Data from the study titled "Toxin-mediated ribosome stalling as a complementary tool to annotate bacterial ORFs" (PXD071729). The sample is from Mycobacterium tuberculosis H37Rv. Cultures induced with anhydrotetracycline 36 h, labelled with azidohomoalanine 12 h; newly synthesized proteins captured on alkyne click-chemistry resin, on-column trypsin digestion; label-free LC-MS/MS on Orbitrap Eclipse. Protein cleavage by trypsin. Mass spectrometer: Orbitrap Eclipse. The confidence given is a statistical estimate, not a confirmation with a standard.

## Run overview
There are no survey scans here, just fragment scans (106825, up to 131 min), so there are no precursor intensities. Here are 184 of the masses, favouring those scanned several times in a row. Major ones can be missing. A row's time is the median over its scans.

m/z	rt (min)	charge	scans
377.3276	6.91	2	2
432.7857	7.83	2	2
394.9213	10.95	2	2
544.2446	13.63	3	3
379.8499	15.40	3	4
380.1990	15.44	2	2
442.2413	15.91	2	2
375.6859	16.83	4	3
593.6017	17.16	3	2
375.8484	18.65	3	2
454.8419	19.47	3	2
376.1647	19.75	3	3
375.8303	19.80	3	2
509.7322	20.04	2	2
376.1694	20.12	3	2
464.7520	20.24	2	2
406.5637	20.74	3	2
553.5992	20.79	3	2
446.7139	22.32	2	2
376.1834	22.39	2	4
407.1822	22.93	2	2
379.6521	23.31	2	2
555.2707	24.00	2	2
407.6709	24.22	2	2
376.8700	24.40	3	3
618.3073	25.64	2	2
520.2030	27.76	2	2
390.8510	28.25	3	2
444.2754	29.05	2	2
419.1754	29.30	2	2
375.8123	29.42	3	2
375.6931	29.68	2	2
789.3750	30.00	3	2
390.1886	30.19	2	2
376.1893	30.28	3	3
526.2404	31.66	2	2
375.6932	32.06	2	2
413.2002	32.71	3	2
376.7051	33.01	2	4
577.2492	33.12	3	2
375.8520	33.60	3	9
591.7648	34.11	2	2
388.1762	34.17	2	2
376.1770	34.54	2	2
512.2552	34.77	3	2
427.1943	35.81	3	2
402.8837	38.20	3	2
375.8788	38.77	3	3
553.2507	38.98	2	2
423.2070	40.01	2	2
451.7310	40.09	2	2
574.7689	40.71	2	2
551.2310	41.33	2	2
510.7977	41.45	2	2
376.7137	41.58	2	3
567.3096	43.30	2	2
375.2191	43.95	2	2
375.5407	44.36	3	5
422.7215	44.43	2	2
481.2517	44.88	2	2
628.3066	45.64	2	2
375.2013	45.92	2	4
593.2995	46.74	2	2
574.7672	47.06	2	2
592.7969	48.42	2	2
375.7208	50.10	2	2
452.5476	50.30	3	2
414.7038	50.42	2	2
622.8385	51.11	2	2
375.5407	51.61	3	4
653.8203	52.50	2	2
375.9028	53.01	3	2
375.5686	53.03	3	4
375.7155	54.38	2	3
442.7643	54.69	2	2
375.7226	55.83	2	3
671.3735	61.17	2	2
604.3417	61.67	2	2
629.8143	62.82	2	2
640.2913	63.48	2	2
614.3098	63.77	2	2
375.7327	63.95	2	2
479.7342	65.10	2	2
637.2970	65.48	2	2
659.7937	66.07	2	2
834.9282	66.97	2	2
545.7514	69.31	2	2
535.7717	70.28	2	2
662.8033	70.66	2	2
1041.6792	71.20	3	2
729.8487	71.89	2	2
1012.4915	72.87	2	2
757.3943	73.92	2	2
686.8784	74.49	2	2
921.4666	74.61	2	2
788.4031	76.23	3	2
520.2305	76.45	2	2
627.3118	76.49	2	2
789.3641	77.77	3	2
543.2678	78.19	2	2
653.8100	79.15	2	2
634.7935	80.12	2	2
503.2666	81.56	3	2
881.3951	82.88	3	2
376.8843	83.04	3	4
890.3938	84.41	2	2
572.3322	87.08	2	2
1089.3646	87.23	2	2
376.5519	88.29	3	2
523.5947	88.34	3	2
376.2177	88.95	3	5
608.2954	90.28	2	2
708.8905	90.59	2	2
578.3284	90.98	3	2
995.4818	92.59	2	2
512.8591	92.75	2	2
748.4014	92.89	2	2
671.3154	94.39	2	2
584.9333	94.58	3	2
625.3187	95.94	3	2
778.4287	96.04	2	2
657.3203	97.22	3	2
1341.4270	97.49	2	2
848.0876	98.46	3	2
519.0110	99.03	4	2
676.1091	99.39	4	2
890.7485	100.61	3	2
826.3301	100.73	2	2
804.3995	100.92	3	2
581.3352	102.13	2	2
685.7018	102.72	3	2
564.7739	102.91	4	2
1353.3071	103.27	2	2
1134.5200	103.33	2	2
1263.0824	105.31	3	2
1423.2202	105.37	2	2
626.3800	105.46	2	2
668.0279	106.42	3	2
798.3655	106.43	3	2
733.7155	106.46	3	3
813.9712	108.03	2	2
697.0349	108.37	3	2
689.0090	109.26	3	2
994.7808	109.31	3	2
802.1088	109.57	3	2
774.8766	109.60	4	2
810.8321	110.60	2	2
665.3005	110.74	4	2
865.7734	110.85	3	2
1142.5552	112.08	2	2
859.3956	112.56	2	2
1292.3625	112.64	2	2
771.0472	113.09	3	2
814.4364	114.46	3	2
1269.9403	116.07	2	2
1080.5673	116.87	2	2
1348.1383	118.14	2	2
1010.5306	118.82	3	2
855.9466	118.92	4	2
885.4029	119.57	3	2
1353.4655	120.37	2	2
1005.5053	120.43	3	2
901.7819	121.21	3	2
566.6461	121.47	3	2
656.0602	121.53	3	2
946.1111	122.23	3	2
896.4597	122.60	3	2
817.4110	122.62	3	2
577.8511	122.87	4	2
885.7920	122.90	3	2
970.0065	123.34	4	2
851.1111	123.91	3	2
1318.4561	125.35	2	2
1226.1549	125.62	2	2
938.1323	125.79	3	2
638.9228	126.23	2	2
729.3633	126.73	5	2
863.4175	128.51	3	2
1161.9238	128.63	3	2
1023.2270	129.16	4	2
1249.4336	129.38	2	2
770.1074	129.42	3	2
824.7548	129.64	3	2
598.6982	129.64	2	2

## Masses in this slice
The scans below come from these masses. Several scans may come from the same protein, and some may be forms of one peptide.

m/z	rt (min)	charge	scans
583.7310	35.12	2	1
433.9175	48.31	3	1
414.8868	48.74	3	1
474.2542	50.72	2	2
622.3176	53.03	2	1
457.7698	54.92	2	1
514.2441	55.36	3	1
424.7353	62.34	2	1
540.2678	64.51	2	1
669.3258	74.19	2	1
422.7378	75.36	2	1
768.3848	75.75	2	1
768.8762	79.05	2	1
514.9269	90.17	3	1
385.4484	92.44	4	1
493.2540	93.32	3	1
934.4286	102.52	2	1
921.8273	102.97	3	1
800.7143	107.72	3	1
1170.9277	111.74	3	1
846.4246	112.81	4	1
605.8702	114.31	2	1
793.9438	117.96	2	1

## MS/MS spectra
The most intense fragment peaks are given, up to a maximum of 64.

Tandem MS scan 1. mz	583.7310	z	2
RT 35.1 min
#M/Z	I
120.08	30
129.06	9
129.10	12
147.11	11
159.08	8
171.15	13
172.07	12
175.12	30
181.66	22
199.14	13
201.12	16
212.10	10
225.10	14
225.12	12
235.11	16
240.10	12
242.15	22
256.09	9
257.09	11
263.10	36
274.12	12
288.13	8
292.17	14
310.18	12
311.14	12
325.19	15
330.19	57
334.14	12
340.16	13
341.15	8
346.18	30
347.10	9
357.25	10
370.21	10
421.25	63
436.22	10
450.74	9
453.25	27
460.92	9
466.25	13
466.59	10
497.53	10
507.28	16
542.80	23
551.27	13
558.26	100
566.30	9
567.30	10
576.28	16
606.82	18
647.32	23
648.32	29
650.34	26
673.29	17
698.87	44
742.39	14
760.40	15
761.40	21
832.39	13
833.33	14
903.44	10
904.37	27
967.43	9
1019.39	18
Fragment assignments:
* 558.26 = y5
* 263.10 = b2
* 175.12 = y1
* 346.18 = y3
* 120.08 = imm F
* 904.37 = y8
* 1019.39 = y9
* 673.29 = y6
* 235.11 = a2
* 833.33 = y7
* 334.14 = b3
* 347.10 = int DAC[Carbamidomethyl]
Sequences that fit:
  FDAC[Carbamidomethyl]DPDGNR, probability 0.99
Protein: Sphingomyelinase (spmT, P9WKQ1)

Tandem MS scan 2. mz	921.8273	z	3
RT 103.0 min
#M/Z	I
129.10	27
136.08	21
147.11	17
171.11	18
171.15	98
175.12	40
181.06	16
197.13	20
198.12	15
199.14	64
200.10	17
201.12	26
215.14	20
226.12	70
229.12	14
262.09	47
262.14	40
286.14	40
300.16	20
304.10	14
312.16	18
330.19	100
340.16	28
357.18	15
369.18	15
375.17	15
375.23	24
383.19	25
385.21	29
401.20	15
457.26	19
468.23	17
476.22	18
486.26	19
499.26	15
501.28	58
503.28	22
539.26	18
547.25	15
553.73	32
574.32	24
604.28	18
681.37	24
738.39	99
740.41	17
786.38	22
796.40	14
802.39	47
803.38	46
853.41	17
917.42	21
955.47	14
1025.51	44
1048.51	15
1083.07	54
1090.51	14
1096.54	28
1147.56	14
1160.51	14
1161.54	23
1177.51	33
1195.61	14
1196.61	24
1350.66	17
Fragment assignments:
* 171.15 = a2
* 199.14 = b2
* 1083.07 = y19^2
* 262.14 = y2
* 286.14 = int VAD
* 385.21 = b4
* 340.16 = int PQN
* 129.10 = y1-18
* 574.32 = y5
* 375.23 = y3
* 503.28 = y4
* 300.16 = int ADL
* 486.26 = y4-17
* 147.11 = y1
* 357.18 = int QID
* 401.20 = int ADLT
Sequences that fit:
  VVADLTPQNQALLNARDELQAQIDK, probability 0.90
Protein: Malate synthase G (glcB, P9WK17)
Probably mixed in: NM[Oxidation]ITGAAQMDGAILVVAATDGPM[Oxidation]PQTR (3+, m/z 921.12): y1 175.12, b2 262.09, b4 476.22, y4 501.28, b6 604.28, y7 802.39, b8 803.38, y8 917.42

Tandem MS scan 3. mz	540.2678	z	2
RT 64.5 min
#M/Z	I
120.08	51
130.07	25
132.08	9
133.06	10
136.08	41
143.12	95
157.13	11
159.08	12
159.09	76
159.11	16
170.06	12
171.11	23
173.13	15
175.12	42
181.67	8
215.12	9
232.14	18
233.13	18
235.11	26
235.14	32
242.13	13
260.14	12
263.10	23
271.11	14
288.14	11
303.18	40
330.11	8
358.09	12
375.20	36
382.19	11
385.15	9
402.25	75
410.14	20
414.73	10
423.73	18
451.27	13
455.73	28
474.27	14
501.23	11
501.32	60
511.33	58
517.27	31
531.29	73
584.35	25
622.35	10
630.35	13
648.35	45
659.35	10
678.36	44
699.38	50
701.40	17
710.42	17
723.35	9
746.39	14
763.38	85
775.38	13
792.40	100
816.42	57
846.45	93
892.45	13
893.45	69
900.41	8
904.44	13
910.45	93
Fragment assignments:
* 792.40 = y7
* 159.09 = imm W
* 531.29 = y5
* 893.45 = y8
* 120.08 = imm F
* 678.36 = y6
* 175.12 = y1
* 375.20 = y3
* 474.27 = y4
* 775.38 = y7-17
* 260.14 = a2
* 288.14 = b2
* 385.15 = b3-17
Sequences that fit:
  WTNFGVAER, probability 0.99
Protein: Probable lipase LipE (lipE, P72041)
Probably mixed in: AVFDM[Oxidation]VVAGR (2+, m/z 540.78): b2 171.11, y2 232.14, y3 303.18, y4 402.25, y5 501.32, y6 648.35, y7 763.38, y8 910.45

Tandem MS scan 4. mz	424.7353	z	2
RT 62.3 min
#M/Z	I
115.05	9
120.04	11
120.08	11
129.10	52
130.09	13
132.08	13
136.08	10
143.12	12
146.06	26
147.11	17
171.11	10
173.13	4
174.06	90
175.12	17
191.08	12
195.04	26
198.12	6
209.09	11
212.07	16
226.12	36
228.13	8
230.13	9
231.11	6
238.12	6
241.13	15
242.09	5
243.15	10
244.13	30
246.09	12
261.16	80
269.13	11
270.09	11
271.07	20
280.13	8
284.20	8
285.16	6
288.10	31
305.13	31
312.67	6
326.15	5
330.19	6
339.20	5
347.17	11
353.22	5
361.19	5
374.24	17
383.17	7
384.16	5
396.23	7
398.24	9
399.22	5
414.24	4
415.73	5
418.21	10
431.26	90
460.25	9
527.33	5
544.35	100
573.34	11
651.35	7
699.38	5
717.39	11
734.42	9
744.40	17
Fragment assignments:
* 544.35 = y5
* 431.26 = y4
* 261.16 = y2
* 129.10 = y1-18
* 288.10 = b2-17
* 305.13 = b2
* 244.13 = y2-17
* 147.11 = y1
* 374.24 = y3
* 130.09 = y1-17
* 143.12 = int LG-28
* 717.39 = y6-17
* 418.21 = b3
* 171.11 = int LG
* 243.15 = y2-18
* 734.42 = y6
* 398.24 = int LGLN
* 284.20 = int LGL
* 228.13 = int LN
* 285.16 = int GLN
* 527.33 = y5-17
* 361.19 = int W[Trp->Kynurenin]LG
* 415.73 = parent-18^2
* 414.24 = y4-17
Sequences that fit:
  NW[Trp->Kynurenin]LGLNK, probability 0.90
Protein: Malate synthase G (glcB, P9WK17)

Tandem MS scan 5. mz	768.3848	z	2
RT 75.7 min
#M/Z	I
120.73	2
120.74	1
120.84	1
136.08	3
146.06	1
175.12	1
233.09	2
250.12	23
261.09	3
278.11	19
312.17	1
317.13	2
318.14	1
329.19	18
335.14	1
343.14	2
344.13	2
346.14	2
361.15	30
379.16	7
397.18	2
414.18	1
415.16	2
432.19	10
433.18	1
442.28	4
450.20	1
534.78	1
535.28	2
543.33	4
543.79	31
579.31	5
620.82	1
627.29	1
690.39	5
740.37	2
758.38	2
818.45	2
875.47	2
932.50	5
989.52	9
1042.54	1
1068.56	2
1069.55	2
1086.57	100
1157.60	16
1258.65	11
Fragment assignments:
* 1086.57 = y11
* 543.79 = y11^2
* 361.15 = b3-18
* 250.12 = a2
* 278.11 = b2
* 329.19 = y3
* 1157.60 = y12
* 1258.65 = y13
* 432.19 = b4-18
* 989.52 = y10
* 379.16 = b3
* 690.39 = y6
* 932.50 = y9
* 579.31 = y12^2
* 543.33 = y5
* 442.28 = y4
* 136.08 = imm Y
* 261.09 = b2-17
* 1069.55 = y11-17
* 875.47 = y8
* 397.18 = int PGGGQ
* 535.28 = y11-17^2
* 818.45 = y7
* 1068.56 = y11-18
* 175.12 = y1
* 450.20 = b4
* 312.17 = y3-17
* 620.82 = y13-18^2
* 534.78 = y11-18^2
Sequences that fit:
  NYTAPGGGQFTLPGR, probability 0.99
Protein: Malate synthase G (glcB, P9WK17)

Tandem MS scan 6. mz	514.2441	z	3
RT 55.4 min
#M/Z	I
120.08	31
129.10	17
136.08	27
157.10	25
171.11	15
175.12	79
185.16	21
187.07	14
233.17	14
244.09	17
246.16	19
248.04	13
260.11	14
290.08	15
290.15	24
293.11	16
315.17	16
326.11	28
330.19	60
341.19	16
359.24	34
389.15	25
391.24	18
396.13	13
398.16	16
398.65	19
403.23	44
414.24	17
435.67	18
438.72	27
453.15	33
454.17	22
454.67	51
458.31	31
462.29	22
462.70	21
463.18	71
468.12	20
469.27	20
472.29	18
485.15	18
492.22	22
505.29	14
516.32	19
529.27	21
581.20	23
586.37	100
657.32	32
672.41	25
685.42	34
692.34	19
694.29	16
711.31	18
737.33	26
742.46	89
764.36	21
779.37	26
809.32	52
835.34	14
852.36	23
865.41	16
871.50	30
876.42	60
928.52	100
Fragment assignments:
* 876.42 = y8
* 438.72 = y8^2
* 136.08 = imm Y
* 779.37 = y7
* 389.15 = b3
* 529.27 = y5
* 692.34 = y6
* 129.10 = y1-18
* 341.19 = y3
* 260.11 = b2
Sequences that fit:
  VC[Carbamidomethyl]EYLPSYTSHGK, probability 0.90
Protein: Probable lipase LipE (lipE, P72041)

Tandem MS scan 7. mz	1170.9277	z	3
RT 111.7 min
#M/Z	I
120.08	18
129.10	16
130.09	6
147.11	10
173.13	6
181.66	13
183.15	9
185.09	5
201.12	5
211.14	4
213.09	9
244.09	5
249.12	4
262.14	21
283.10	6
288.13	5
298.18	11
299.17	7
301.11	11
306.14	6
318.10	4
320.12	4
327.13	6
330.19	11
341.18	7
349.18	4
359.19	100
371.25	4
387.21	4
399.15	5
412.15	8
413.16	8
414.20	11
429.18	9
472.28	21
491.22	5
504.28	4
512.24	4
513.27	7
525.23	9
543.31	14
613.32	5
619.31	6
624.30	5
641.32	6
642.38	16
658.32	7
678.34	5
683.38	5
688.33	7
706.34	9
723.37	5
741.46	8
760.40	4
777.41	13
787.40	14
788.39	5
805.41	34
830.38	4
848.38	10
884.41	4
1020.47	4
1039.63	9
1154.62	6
Fragment assignments:
* 359.19 = y3
* 805.41 = b7
* 262.14 = y2
* 472.28 = y4
* 120.08 = imm F
* 129.10 = y1-18
* 642.38 = y6
* 787.40 = b7-18
* 543.31 = y5
* 777.41 = a7
* 301.11 = int QDG
* 414.20 = int DGQL
* 298.18 = int PLS
* 147.11 = y1
* 706.34 = b6
* 183.15 = int PL-28
* 429.18 = int QDGQ
* 213.09 = int PD
* 1039.63 = y10
* 741.46 = y7
* 299.17 = int GQL
* 341.18 = y3-18
* 658.32 = b13-18^2
* 688.33 = b6-18
* 173.13 = int LS-28
* 306.14 = int TGF
* 130.09 = y1-17
* 619.31 = b5
* 1154.62 = y11
* 788.39 = b7-17
* 288.13 = int TGF-18
* 244.09 = int QD
* 185.09 = int PD-28
* 201.12 = int LS
* 491.22 = int FLDD
* 371.25 = b3-18
* 211.14 = int PL
* 320.12 = int FGD
* 504.28 = b4
Sequences that fit:
  KFLDDSVPLSSGSFGDATGFTVQDGQLVVALPDK, probability 0.90
Protein: Malate synthase G (glcB, P9WK17)

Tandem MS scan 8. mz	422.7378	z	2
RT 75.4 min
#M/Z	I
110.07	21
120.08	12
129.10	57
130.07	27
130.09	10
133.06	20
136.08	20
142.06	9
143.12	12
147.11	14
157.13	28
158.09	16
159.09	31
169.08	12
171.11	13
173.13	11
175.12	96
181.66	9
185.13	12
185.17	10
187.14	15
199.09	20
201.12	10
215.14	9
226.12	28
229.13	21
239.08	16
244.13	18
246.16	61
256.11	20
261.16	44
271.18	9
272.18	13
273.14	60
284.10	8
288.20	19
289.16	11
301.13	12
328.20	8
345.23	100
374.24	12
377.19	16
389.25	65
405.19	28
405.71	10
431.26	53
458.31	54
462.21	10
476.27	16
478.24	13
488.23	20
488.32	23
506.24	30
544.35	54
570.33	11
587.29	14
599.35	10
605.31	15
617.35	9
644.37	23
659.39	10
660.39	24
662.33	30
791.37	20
Against scan 4, this peptide measures about 4.00 Da lighter. Shared peaks include that scan's y1, y2, y3, y4 and y5. Moved by the same mass: scan 4's b2 to 301.13.
Fragment assignments:
* 273.14 = a2
* 129.10 = y1-18
* 544.35 = y5
* 431.26 = y4
* 261.16 = y2
* 159.09 = imm W
* 244.13 = y2-17
* 147.11 = y1
* 301.13 = b2
* 374.24 = y3
* 130.09 = y1-17
* 284.10 = b2-17
Sequences that fit:
  NWLGLNK, probability 0.99
Protein: Malate synthase G (glcB, P9WK17)

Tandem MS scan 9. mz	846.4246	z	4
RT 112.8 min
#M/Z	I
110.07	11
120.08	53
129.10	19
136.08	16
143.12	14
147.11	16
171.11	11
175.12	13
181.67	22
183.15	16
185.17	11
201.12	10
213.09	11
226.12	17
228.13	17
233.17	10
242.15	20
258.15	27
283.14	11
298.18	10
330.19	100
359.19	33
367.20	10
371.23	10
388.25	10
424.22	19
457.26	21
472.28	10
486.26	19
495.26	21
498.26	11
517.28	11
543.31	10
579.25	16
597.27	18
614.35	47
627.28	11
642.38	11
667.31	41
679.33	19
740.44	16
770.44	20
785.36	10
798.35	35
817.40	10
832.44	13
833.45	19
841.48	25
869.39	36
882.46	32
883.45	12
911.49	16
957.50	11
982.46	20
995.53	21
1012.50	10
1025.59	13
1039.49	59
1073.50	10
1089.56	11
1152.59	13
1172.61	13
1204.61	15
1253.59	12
Compared with scan 7, this peptide measures about 128.09 Da lighter. Shared peaks include scan 7's y1, y3, y4, y5 and y6.
Fragment assignments:
* 120.08 = imm F
* 359.19 = y3
* 129.10 = y1-18
* 147.11 = y1
* 1152.59 = y23-18^2
* 1089.56 = y21^2
* 642.38 = y6
* 233.17 = a2
* 472.28 = y4
* 543.31 = y5
* 371.23 = y7^2
Sequences that fit:
  FLDDSVPLSSGSFGDATGFTVQDGQLVVALPDK, probability 0.60
Protein: Malate synthase G (glcB, P9WK17), if the peptide is right

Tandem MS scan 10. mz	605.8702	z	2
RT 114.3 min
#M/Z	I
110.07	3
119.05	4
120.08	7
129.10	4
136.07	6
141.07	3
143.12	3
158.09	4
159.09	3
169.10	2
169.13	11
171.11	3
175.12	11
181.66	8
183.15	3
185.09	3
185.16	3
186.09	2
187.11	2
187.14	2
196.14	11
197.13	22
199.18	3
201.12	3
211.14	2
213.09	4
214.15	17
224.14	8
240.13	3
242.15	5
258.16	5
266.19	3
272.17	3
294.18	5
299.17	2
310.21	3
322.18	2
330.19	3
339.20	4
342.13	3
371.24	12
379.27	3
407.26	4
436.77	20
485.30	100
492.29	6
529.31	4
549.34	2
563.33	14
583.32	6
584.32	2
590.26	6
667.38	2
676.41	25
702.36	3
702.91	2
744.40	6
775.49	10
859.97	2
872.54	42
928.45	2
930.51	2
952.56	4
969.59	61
Fragment assignments:
* 485.30 = y9^2
* 969.59 = y9
* 872.54 = y8
* 676.41 = y6
* 197.13 = int PV
* 436.77 = y8^2
* 214.15 = a2
* 563.33 = y5
* 175.12 = y1
* 169.13 = int PV-28
* 775.49 = y7
* 224.14 = b2-18
* 120.08 = imm F
* 492.29 = y4
* 242.15 = b2
* 294.18 = int PPV
* 952.56 = y9-17
* 339.20 = b3
* 158.09 = y1-17
* 407.26 = int LPPV
* 310.21 = int PVI
* 183.15 = int LP-28
* 171.11 = int AV
* 143.12 = int AV-28
* 211.14 = int LP
* 322.18 = b3-17
* 549.34 = int PPVIAA
Sequences that fit:
  QLPPVIAAVFR, probability 0.99
Protein: Probable lipase LipE (lipE, P72041)

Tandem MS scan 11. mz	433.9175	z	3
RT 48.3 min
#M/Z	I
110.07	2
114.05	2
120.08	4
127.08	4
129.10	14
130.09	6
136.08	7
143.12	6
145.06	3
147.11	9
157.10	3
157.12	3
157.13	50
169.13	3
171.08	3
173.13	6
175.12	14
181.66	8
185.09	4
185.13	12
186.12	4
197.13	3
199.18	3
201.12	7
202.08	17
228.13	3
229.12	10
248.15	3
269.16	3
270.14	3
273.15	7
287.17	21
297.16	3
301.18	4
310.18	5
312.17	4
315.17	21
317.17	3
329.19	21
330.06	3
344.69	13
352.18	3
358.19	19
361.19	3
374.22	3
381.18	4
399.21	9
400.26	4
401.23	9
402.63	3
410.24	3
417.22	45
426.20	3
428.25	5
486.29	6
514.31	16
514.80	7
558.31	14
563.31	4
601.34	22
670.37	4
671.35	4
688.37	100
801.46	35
Fragment assignments:
* 688.37 = y7
* 157.13 = a2
* 801.46 = y8
* 601.34 = y6
* 329.19 = y3
* 315.17 = int LSGG
* 202.08 = int SGG
* 514.31 = y5
* 558.31 = y12^2
* 175.12 = y1
* 344.69 = y7^2
* 185.13 = b2
* 401.23 = y8^2
* 201.12 = int LS
* 514.80 = y11^2
* 173.13 = int LS-28
* 312.17 = y3-17
* 301.18 = y6^2
* 186.12 = int GK
* 670.37 = y7-18
* 671.35 = y7-17
* 145.06 = int SG
* 228.13 = int GGL
* 410.24 = y13^3
Sequences that fit:
  ALSGGLISSGKPGR, probability 0.99
Protein: Probable lipase LipE (lipE, P72041)

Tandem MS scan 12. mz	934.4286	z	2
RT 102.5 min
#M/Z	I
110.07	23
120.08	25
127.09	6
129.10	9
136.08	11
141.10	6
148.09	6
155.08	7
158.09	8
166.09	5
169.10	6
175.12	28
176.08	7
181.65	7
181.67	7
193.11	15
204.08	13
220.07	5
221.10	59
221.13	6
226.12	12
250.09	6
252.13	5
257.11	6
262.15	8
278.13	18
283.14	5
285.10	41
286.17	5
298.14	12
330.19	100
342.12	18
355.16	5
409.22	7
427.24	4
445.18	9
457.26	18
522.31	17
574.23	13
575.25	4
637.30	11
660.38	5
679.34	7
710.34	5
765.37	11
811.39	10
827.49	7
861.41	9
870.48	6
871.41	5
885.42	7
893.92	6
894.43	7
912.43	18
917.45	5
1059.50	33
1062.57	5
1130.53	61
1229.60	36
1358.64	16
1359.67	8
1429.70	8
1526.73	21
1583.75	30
Fragment assignments:
* 1130.53 = y9
* 221.10 = b2-64
* 285.10 = b2
* 1229.60 = y10
* 1059.50 = y8
* 1583.75 = y14
* 175.12 = y1
* 120.08 = imm F
* 110.07 = imm H
* 1526.73 = y13
* 342.12 = b3
* 912.43 = y7
* 278.13 = b3-64
* 522.31 = y4
* 1358.64 = y11
* 226.12 = int GPA
* 298.14 = int PAE
* 811.39 = y6
* 1429.70 = y12
* 262.15 = y2
* 158.09 = y1-17
* 155.08 = int GP
* 409.22 = y3
* 127.09 = int GP-28
* 169.10 = int PA
* 257.11 = a2
* 141.10 = int PA-28
* 355.16 = int GPAE
Sequences that fit:
  M[Oxidation]HGPAEVAFTC[Carbamidomethyl]ELFSR, probability 0.99
Protein: Malate synthase G (glcB, P9WK17)

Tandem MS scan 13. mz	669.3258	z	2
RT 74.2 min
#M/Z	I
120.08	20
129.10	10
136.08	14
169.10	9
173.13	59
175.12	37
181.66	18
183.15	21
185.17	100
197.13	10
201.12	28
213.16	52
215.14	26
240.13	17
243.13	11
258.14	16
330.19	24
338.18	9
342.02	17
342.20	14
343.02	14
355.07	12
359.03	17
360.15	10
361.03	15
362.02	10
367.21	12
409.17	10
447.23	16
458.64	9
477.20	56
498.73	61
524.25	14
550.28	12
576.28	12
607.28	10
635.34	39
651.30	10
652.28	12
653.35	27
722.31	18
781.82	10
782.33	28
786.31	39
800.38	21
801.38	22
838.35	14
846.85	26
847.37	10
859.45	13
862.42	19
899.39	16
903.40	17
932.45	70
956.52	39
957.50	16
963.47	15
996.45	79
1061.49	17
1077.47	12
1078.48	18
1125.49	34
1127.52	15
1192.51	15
Fragment assignments:
* 185.17 = a2
* 996.45 = y8
* 932.45 = y8-64
* 498.73 = y8^2
* 213.16 = b2
* 786.31 = y6
* 175.12 = y1
* 1125.49 = y9
* 1061.49 = y9-64
* 899.39 = y7
* 136.08 = imm Y
* 342.20 = b3
* 524.25 = y4
* 338.18 = y2
Sequences that fit:
  VIEPIDM[Oxidation]DAYR, probability 0.99
Protein: Malate synthase G (glcB, P9WK17)

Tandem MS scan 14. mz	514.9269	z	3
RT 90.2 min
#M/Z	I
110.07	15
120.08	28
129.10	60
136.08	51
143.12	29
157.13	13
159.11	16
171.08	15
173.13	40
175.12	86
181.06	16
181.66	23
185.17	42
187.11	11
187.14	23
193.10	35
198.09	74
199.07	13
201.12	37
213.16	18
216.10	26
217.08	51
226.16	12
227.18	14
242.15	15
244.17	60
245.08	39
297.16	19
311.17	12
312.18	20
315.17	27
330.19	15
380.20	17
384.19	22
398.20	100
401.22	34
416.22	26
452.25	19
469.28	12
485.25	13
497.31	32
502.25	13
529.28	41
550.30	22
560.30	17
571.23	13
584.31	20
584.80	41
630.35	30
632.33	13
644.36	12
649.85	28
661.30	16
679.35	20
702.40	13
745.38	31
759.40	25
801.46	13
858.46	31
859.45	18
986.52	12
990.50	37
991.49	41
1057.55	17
Fragment assignments:
* 175.12 = y1
* 217.08 = a2
* 584.80 = y9-17^2
* 529.28 = y8^2
* 245.08 = b2
* 858.46 = y6
* 745.38 = y5
* 630.35 = y4
* 649.85 = y10^2
* 312.18 = y2
* 584.31 = y9-18^2
* 1057.55 = y8
* 110.07 = imm H
* 502.25 = y3
* 485.25 = y7-17^2
* 986.52 = y7
Sequences that fit:
  DELQAQIDKW[Trp->Kynurenin]HR, probability 0.90
Protein: Malate synthase G (glcB, P9WK17)

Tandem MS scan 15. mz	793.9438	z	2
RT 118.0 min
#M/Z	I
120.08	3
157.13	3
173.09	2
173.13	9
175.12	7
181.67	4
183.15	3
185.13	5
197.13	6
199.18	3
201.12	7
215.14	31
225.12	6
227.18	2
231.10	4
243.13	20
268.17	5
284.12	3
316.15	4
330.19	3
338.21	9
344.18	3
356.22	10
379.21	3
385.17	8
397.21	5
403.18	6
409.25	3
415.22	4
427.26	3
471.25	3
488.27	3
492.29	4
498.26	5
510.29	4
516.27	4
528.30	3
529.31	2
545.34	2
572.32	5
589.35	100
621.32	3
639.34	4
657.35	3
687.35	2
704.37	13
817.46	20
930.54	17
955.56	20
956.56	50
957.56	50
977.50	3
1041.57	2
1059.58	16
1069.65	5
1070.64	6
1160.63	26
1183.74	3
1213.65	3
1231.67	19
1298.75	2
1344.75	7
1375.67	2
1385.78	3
Fragment assignments:
* 589.35 = y5
* 215.14 = a2
* 1160.63 = y10
* 243.13 = b2
* 817.46 = y7
* 1231.67 = y11
* 930.54 = y8
* 1059.58 = y9
* 704.37 = y6
* 356.22 = b3
* 338.21 = b3-18
* 1344.75 = y12
* 175.12 = y1
* 225.12 = b2-18
* 268.17 = int PLG
* 572.32 = y5-17
* 185.13 = int LA
* 415.22 = int LATE
* 639.34 = b6-18
* 510.29 = b5-18
* 231.10 = int TE
* 157.13 = int LA-28
* 379.21 = y3
* 1213.65 = y11-18
* 657.35 = b6
* 120.08 = imm F
* 199.18 = int IL-28
* 427.26 = b4
* 344.18 = int TEI
* 528.30 = b5
* 409.25 = b4-18
* 1041.57 = y9-18
* 687.35 = y6-17
* 227.18 = int IL
* 173.09 = int AT
Sequences that fit:
  EILATEILDPLGFR, probability 0.99
Protein: Probable lipase LipE (lipE, P72041)

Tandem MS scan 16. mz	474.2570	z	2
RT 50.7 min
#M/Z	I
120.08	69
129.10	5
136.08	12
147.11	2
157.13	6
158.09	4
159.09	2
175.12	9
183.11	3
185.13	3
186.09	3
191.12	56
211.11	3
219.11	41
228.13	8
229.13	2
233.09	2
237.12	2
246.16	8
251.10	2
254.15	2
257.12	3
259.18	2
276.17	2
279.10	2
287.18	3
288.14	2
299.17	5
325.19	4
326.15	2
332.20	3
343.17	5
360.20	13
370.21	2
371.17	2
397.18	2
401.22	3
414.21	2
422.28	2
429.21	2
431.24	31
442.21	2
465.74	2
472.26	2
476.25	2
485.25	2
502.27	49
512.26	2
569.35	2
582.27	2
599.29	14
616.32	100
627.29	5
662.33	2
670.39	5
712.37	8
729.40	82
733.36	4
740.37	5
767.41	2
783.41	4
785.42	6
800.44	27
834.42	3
Fragment assignments:
* 616.32 = y6
* 729.40 = y7
* 120.08 = imm F
* 191.12 = a2
* 502.27 = y5
* 219.11 = b2
* 431.24 = y4
* 800.44 = y8
* 599.29 = y6-17
* 360.20 = y3
* 175.12 = y1
* 712.37 = y7-17
* 246.16 = y2
* 228.13 = int LN
* 157.13 = int AL-28
* 299.17 = int ALN
* 343.17 = y3-17
* 783.41 = y8-17
* 158.09 = y1-17
* 186.09 = int NA
* 257.12 = int NAA
* 185.13 = int AL
* 332.20 = b3
* 229.13 = y2-17
* 414.21 = y4-17
* 370.21 = int ALNA
* 465.74 = parent-17^2
* 429.21 = b4-17
* 371.17 = int NAAN
* 485.25 = y5-17
Sequences that fit:
  FALNAANAR, probability 0.99
Protein: Malate synthase G (glcB, P9WK17)
Probably mixed in: YDTFFKK (2+, m/z 474.75): y1 147.11, b2 279.10, y3 422.28, y4 569.35, y5 670.39, y6 785.42

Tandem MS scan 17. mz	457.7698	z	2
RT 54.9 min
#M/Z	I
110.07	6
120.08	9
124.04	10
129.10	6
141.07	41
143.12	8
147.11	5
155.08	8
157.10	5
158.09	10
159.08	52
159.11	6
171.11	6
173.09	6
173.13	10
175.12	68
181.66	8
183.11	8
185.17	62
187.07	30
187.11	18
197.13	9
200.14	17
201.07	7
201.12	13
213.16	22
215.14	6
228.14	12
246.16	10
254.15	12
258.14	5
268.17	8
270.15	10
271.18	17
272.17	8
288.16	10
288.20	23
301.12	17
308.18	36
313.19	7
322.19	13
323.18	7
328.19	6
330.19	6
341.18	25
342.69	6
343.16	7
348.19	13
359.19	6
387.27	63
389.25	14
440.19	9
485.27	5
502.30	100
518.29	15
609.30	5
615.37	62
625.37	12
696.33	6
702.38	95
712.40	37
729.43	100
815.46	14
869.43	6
Fragment assignments:
* 702.38 = y6
* 175.12 = y1
* 185.17 = a2
* 308.18 = y5^2
* 288.20 = y2
* 213.16 = b2
* 271.18 = y2-17
* 518.29 = y4
* 815.46 = y7
* 389.25 = y3
* 158.09 = y1-17
* 342.69 = y6-18^2
Sequences that fit:
  VLSPETLR, probability 0.99
Protein: Probable lipase LipE (lipE, P72041)

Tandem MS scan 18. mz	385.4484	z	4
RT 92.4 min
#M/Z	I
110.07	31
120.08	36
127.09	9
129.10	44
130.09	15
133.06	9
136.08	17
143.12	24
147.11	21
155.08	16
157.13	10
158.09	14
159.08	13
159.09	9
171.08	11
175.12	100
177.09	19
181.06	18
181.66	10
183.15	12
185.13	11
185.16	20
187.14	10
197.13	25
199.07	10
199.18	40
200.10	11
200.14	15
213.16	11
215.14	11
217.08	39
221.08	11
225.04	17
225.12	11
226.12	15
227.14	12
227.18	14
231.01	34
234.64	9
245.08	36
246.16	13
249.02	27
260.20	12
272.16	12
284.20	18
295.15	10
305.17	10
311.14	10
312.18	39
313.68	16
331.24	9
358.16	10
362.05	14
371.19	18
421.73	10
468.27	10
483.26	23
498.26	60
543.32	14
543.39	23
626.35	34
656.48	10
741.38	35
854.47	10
Relative to scan 14, the neutral mass is about 3.99 Da lighter. The peaks in common include scan 14's b2, y1 and y2. Shifted by that mass: that scan's y3 to 498.26, y4 to 626.35, y5 to 741.38, y6 to 854.47.
Fragment assignments:
* 175.12 = y1
* 498.26 = y3
* 312.18 = y2
* 217.08 = a2
* 245.08 = b2
* 741.38 = y5
* 626.35 = y4
* 110.07 = imm H
* 483.26 = y7-17^2
* 371.19 = y5^2
* 313.68 = y4^2
* 158.09 = y1-17
* 854.47 = y6
* 295.15 = y2-17
* 358.16 = b3
* 305.17 = y4-17^2
* 159.09 = imm W
Sequences that fit:
  DELQAQIDKWHR, probability 0.99
Protein: Malate synthase G (glcB, P9WK17)

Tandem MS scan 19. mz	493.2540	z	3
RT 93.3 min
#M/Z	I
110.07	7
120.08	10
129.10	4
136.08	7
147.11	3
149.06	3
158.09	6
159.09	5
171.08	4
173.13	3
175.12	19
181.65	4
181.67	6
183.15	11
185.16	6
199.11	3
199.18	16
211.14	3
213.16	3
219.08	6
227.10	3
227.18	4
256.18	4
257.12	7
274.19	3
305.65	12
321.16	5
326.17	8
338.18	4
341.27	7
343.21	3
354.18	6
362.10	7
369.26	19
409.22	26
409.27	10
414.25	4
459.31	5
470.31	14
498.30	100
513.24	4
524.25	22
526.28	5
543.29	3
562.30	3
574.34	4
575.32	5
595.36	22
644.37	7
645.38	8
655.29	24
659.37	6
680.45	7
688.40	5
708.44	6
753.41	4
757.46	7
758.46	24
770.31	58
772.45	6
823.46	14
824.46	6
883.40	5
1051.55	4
Against scan 13, the neutral mass is about 140.10 Da heavier. The peaks in common include scan 13's y1, y2 and y4.
Fragment assignments:
* 498.30 = b4
* 770.31 = y6
* 409.22 = y3
* 655.29 = y5
* 524.25 = y4
* 595.36 = b5
* 175.12 = y1
* 369.26 = b3
* 470.31 = a4
* 823.46 = b7
* 183.15 = int PI-28
* 120.08 = b2-17^2
* 326.17 = int PID
* 362.10 = int DMD
* 680.45 = a6
* 136.08 = imm Y
* 341.27 = a3
* 158.09 = y1-17
* 708.44 = b6
* 185.16 = int VI-28
* 321.16 = y2-17
* 883.40 = y7
* 256.18 = b2
* 338.18 = y2
* 213.16 = int VI
* 211.14 = int PI
* 199.11 = int EP-28
* 227.10 = int EP
Sequences that fit:
  RVIEPIDMDAYR, probability 0.99
Protein: Malate synthase G (glcB, P9WK17)

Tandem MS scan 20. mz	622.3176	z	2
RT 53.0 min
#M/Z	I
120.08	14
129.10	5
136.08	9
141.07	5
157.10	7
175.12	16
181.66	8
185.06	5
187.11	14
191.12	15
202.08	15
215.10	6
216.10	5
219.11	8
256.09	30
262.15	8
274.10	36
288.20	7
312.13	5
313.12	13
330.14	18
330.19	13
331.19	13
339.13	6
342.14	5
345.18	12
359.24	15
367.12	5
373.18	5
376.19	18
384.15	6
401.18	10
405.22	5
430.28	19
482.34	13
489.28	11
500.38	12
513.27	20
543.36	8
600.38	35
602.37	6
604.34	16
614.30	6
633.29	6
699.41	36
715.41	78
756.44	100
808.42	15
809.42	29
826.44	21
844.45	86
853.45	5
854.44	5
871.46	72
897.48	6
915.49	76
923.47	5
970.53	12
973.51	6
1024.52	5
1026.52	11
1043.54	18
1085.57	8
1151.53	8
Fragment assignments:
* 756.44 = y7
* 871.46 = y8
* 699.41 = y6
* 274.10 = b3
* 256.09 = b3-18
* 376.19 = y3
* 175.12 = y1
* 345.18 = a4
* 970.53 = y9
* 489.28 = y4
* 1085.57 = y10
* 262.15 = y2
* 602.37 = y5
* 853.45 = y8-18
* 373.18 = b4
* 854.44 = y8-17
* 141.07 = b2-18
Sequences that fit:
  ASDVN[Deamidated]GPLINSR, probability 0.99
Protein: Malate synthase G (glcB, P9WK17)

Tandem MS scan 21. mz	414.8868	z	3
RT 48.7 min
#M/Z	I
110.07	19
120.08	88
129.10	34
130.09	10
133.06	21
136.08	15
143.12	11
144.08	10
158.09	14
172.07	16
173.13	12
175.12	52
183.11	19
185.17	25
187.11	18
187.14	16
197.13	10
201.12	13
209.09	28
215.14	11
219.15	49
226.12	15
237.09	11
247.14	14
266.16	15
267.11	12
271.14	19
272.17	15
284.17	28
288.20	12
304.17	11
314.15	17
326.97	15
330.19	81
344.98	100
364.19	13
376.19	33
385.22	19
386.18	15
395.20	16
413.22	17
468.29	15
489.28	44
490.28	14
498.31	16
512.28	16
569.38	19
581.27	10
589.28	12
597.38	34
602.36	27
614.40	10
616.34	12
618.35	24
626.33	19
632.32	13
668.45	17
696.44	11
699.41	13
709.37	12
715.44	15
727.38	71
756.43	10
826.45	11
Compared with scan 20, the neutral mass is about 0.98 Da lighter. The peaks in common include scan 20's y1, y3, y4, y5, y6 and y7.
Fragment assignments:
* 175.12 = y1
* 489.28 = y4
* 376.19 = y3
* 602.36 = y5
* 158.09 = y1-17
* 699.41 = y6
* 756.43 = y7
Sequences that fit:
  ASDVNGPLINSR, probability 0.90
Protein: Malate synthase G (glcB, P9WK17)
Probably mixed in: NGVFVTNVEHK (3+, m/z 415.22): b2 172.07, b3 271.14, y2 284.17, y3 413.22, y4 512.28, y5 626.33, y6 727.38, y7 826.45

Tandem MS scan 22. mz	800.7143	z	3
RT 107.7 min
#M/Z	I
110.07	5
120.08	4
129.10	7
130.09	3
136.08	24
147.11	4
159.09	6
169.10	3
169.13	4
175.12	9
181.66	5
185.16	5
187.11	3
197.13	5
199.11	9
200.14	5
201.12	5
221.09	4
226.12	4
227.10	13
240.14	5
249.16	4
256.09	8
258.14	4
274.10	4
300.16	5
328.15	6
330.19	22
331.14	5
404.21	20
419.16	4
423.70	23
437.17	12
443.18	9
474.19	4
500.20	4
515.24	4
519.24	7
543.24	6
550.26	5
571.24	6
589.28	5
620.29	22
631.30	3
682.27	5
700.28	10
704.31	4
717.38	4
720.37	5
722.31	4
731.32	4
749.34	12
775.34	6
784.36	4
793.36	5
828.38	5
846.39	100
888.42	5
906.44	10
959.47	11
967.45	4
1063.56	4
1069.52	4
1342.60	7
Fragment assignments:
* 846.39 = y8
* 136.08 = imm Y
* 423.70 = y8^2
* 620.29 = y6
* 404.21 = y4
* 227.10 = int PE
* 437.17 = int YGTD
* 749.34 = y7
* 959.47 = y9
* 906.44 = b8
* 443.18 = int PETD
* 199.11 = int PE-28
* 256.09 = int GTD-18
* 519.24 = y5
* 129.10 = y1-18
* 1342.60 = b12
* 159.09 = imm W
* 328.15 = int PET
* 775.34 = b7-18
* 571.24 = int PETDGA
* 828.38 = y8-18
* 793.36 = b7
* 589.28 = b5-18
* 331.14 = b3
* 201.12 = int SL
* 300.16 = int DAL
* 888.42 = b8-18
* 147.11 = y1
* 722.31 = b6
* 1069.52 = b9
* 258.14 = y2-18
* 704.31 = b6-18
* 221.09 = int YG
* 731.32 = y7-18
* 274.10 = int GTD
* 500.20 = int PETDG
* 130.09 = y1-17
Sequences that fit:
  WGSLYDALYGTDVIPETDGAEK, probability 0.99
Protein: Malate synthase G (glcB, P9WK17)

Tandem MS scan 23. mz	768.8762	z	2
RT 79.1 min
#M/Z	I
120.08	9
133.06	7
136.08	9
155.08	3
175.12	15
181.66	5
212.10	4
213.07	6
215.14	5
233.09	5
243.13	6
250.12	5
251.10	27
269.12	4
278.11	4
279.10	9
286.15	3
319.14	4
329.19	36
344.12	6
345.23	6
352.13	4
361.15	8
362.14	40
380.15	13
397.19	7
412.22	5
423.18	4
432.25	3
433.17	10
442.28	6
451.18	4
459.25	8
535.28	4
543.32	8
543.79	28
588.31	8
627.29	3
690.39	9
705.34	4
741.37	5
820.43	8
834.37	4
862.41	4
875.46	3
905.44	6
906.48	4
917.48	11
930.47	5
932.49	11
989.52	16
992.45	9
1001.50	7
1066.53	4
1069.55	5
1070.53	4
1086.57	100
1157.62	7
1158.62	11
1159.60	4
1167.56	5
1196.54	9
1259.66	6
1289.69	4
Compared with scan 5, this peptide measures about 0.98 Da heavier. Shared peaks include scan 5's y3, y4, y5, y6, y9, y10, y11 and y11^2. Moved by the same mass: that scan's b2 to 279.10, b3 to 380.15, b4 to 451.18.
Fragment assignments:
* 1086.57 = y11
* 362.14 = b3-18
* 329.19 = y3
* 543.79 = y11^2
* 251.10 = a2
* 989.52 = y10
* 175.12 = y1
* 380.15 = b3
* 932.49 = y9
* 433.17 = b4-18
* 690.39 = y6
* 136.08 = imm Y
* 279.10 = b2
* 120.08 = imm F
* 543.32 = y5
* 397.19 = int PGGGQ
* 442.28 = y4
* 215.14 = int TL
* 1069.55 = y11-17
* 535.28 = y11-17^2
* 212.10 = int PGG
* 269.12 = int PGGG
* 451.18 = b4
* 155.08 = int PG
Sequences that fit:
  N[Deamidated]YTAPGGGQFTLPGR, probability 0.98
Protein: Malate synthase G (glcB, P9WK17)

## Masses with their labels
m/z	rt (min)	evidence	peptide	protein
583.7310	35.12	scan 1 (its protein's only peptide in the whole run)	FDAC[Carbamidomethyl]DPDGNR	spmT (rests on one peptide)
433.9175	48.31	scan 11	ALSGGLISSGKPGR	lipE
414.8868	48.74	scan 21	ASDVNGPLINSR	glcB
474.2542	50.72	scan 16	FALNAANAR	glcB
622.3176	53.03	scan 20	ASDVN[Deamidated]GPLINSR	glcB
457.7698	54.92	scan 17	VLSPETLR	lipE
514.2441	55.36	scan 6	VC[Carbamidomethyl]EYLPSYTSHGK	lipE
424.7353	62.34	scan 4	NW[Trp->Kynurenin]LGLNK	glcB
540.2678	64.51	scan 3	WTNFGVAER	lipE
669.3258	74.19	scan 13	VIEPIDM[Oxidation]DAYR	glcB
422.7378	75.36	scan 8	NWLGLNK	glcB
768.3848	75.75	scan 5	NYTAPGGGQFTLPGR	glcB
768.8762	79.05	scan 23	N[Deamidated]YTAPGGGQFTLPGR	glcB
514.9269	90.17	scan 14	DELQAQIDKW[Trp->Kynurenin]HR	glcB
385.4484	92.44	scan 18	DELQAQIDKWHR	glcB
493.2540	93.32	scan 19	RVIEPIDMDAYR	glcB
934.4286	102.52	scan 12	M[Oxidation]HGPAEVAFTC[Carbamidomethyl]ELFSR	glcB
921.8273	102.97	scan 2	VVADLTPQNQALLNARDELQAQIDK	glcB
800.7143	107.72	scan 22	WGSLYDALYGTDVIPETDGAEK	glcB
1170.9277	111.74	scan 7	KFLDDSVPLSSGSFGDATGFTVQDGQLVVALPDK	glcB
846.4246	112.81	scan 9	FLDDSVPLSSGSFGDATGFTVQDGQLVVALPDK (uncertain)	glcB, if the peptide is right
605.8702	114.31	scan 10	QLPPVIAAVFR	lipE
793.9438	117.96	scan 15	EILATEILDPLGFR	lipE

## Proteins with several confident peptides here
- Scans 2, 4, 5, 7, 8, 12, 13, 14, 16, 18, 19, 20, 21, 22 and 23: 11 peptides of Malate synthase G (glcB, P9WK17). These scans cover residues 42-69, 71-82, 126-156, 174-207, 290-296, 319-333, 378-389 and 400-415 of its 741 residues. Scan 9 may belong here too.
- Scans 3, 6, 10, 11, 15 and 17: 6 peptides of Probable lipase LipE (lipE, P72041). These scans cover residues 122-134, 210-232, 246-256, 310-317 and 378-391 of its 415 residues.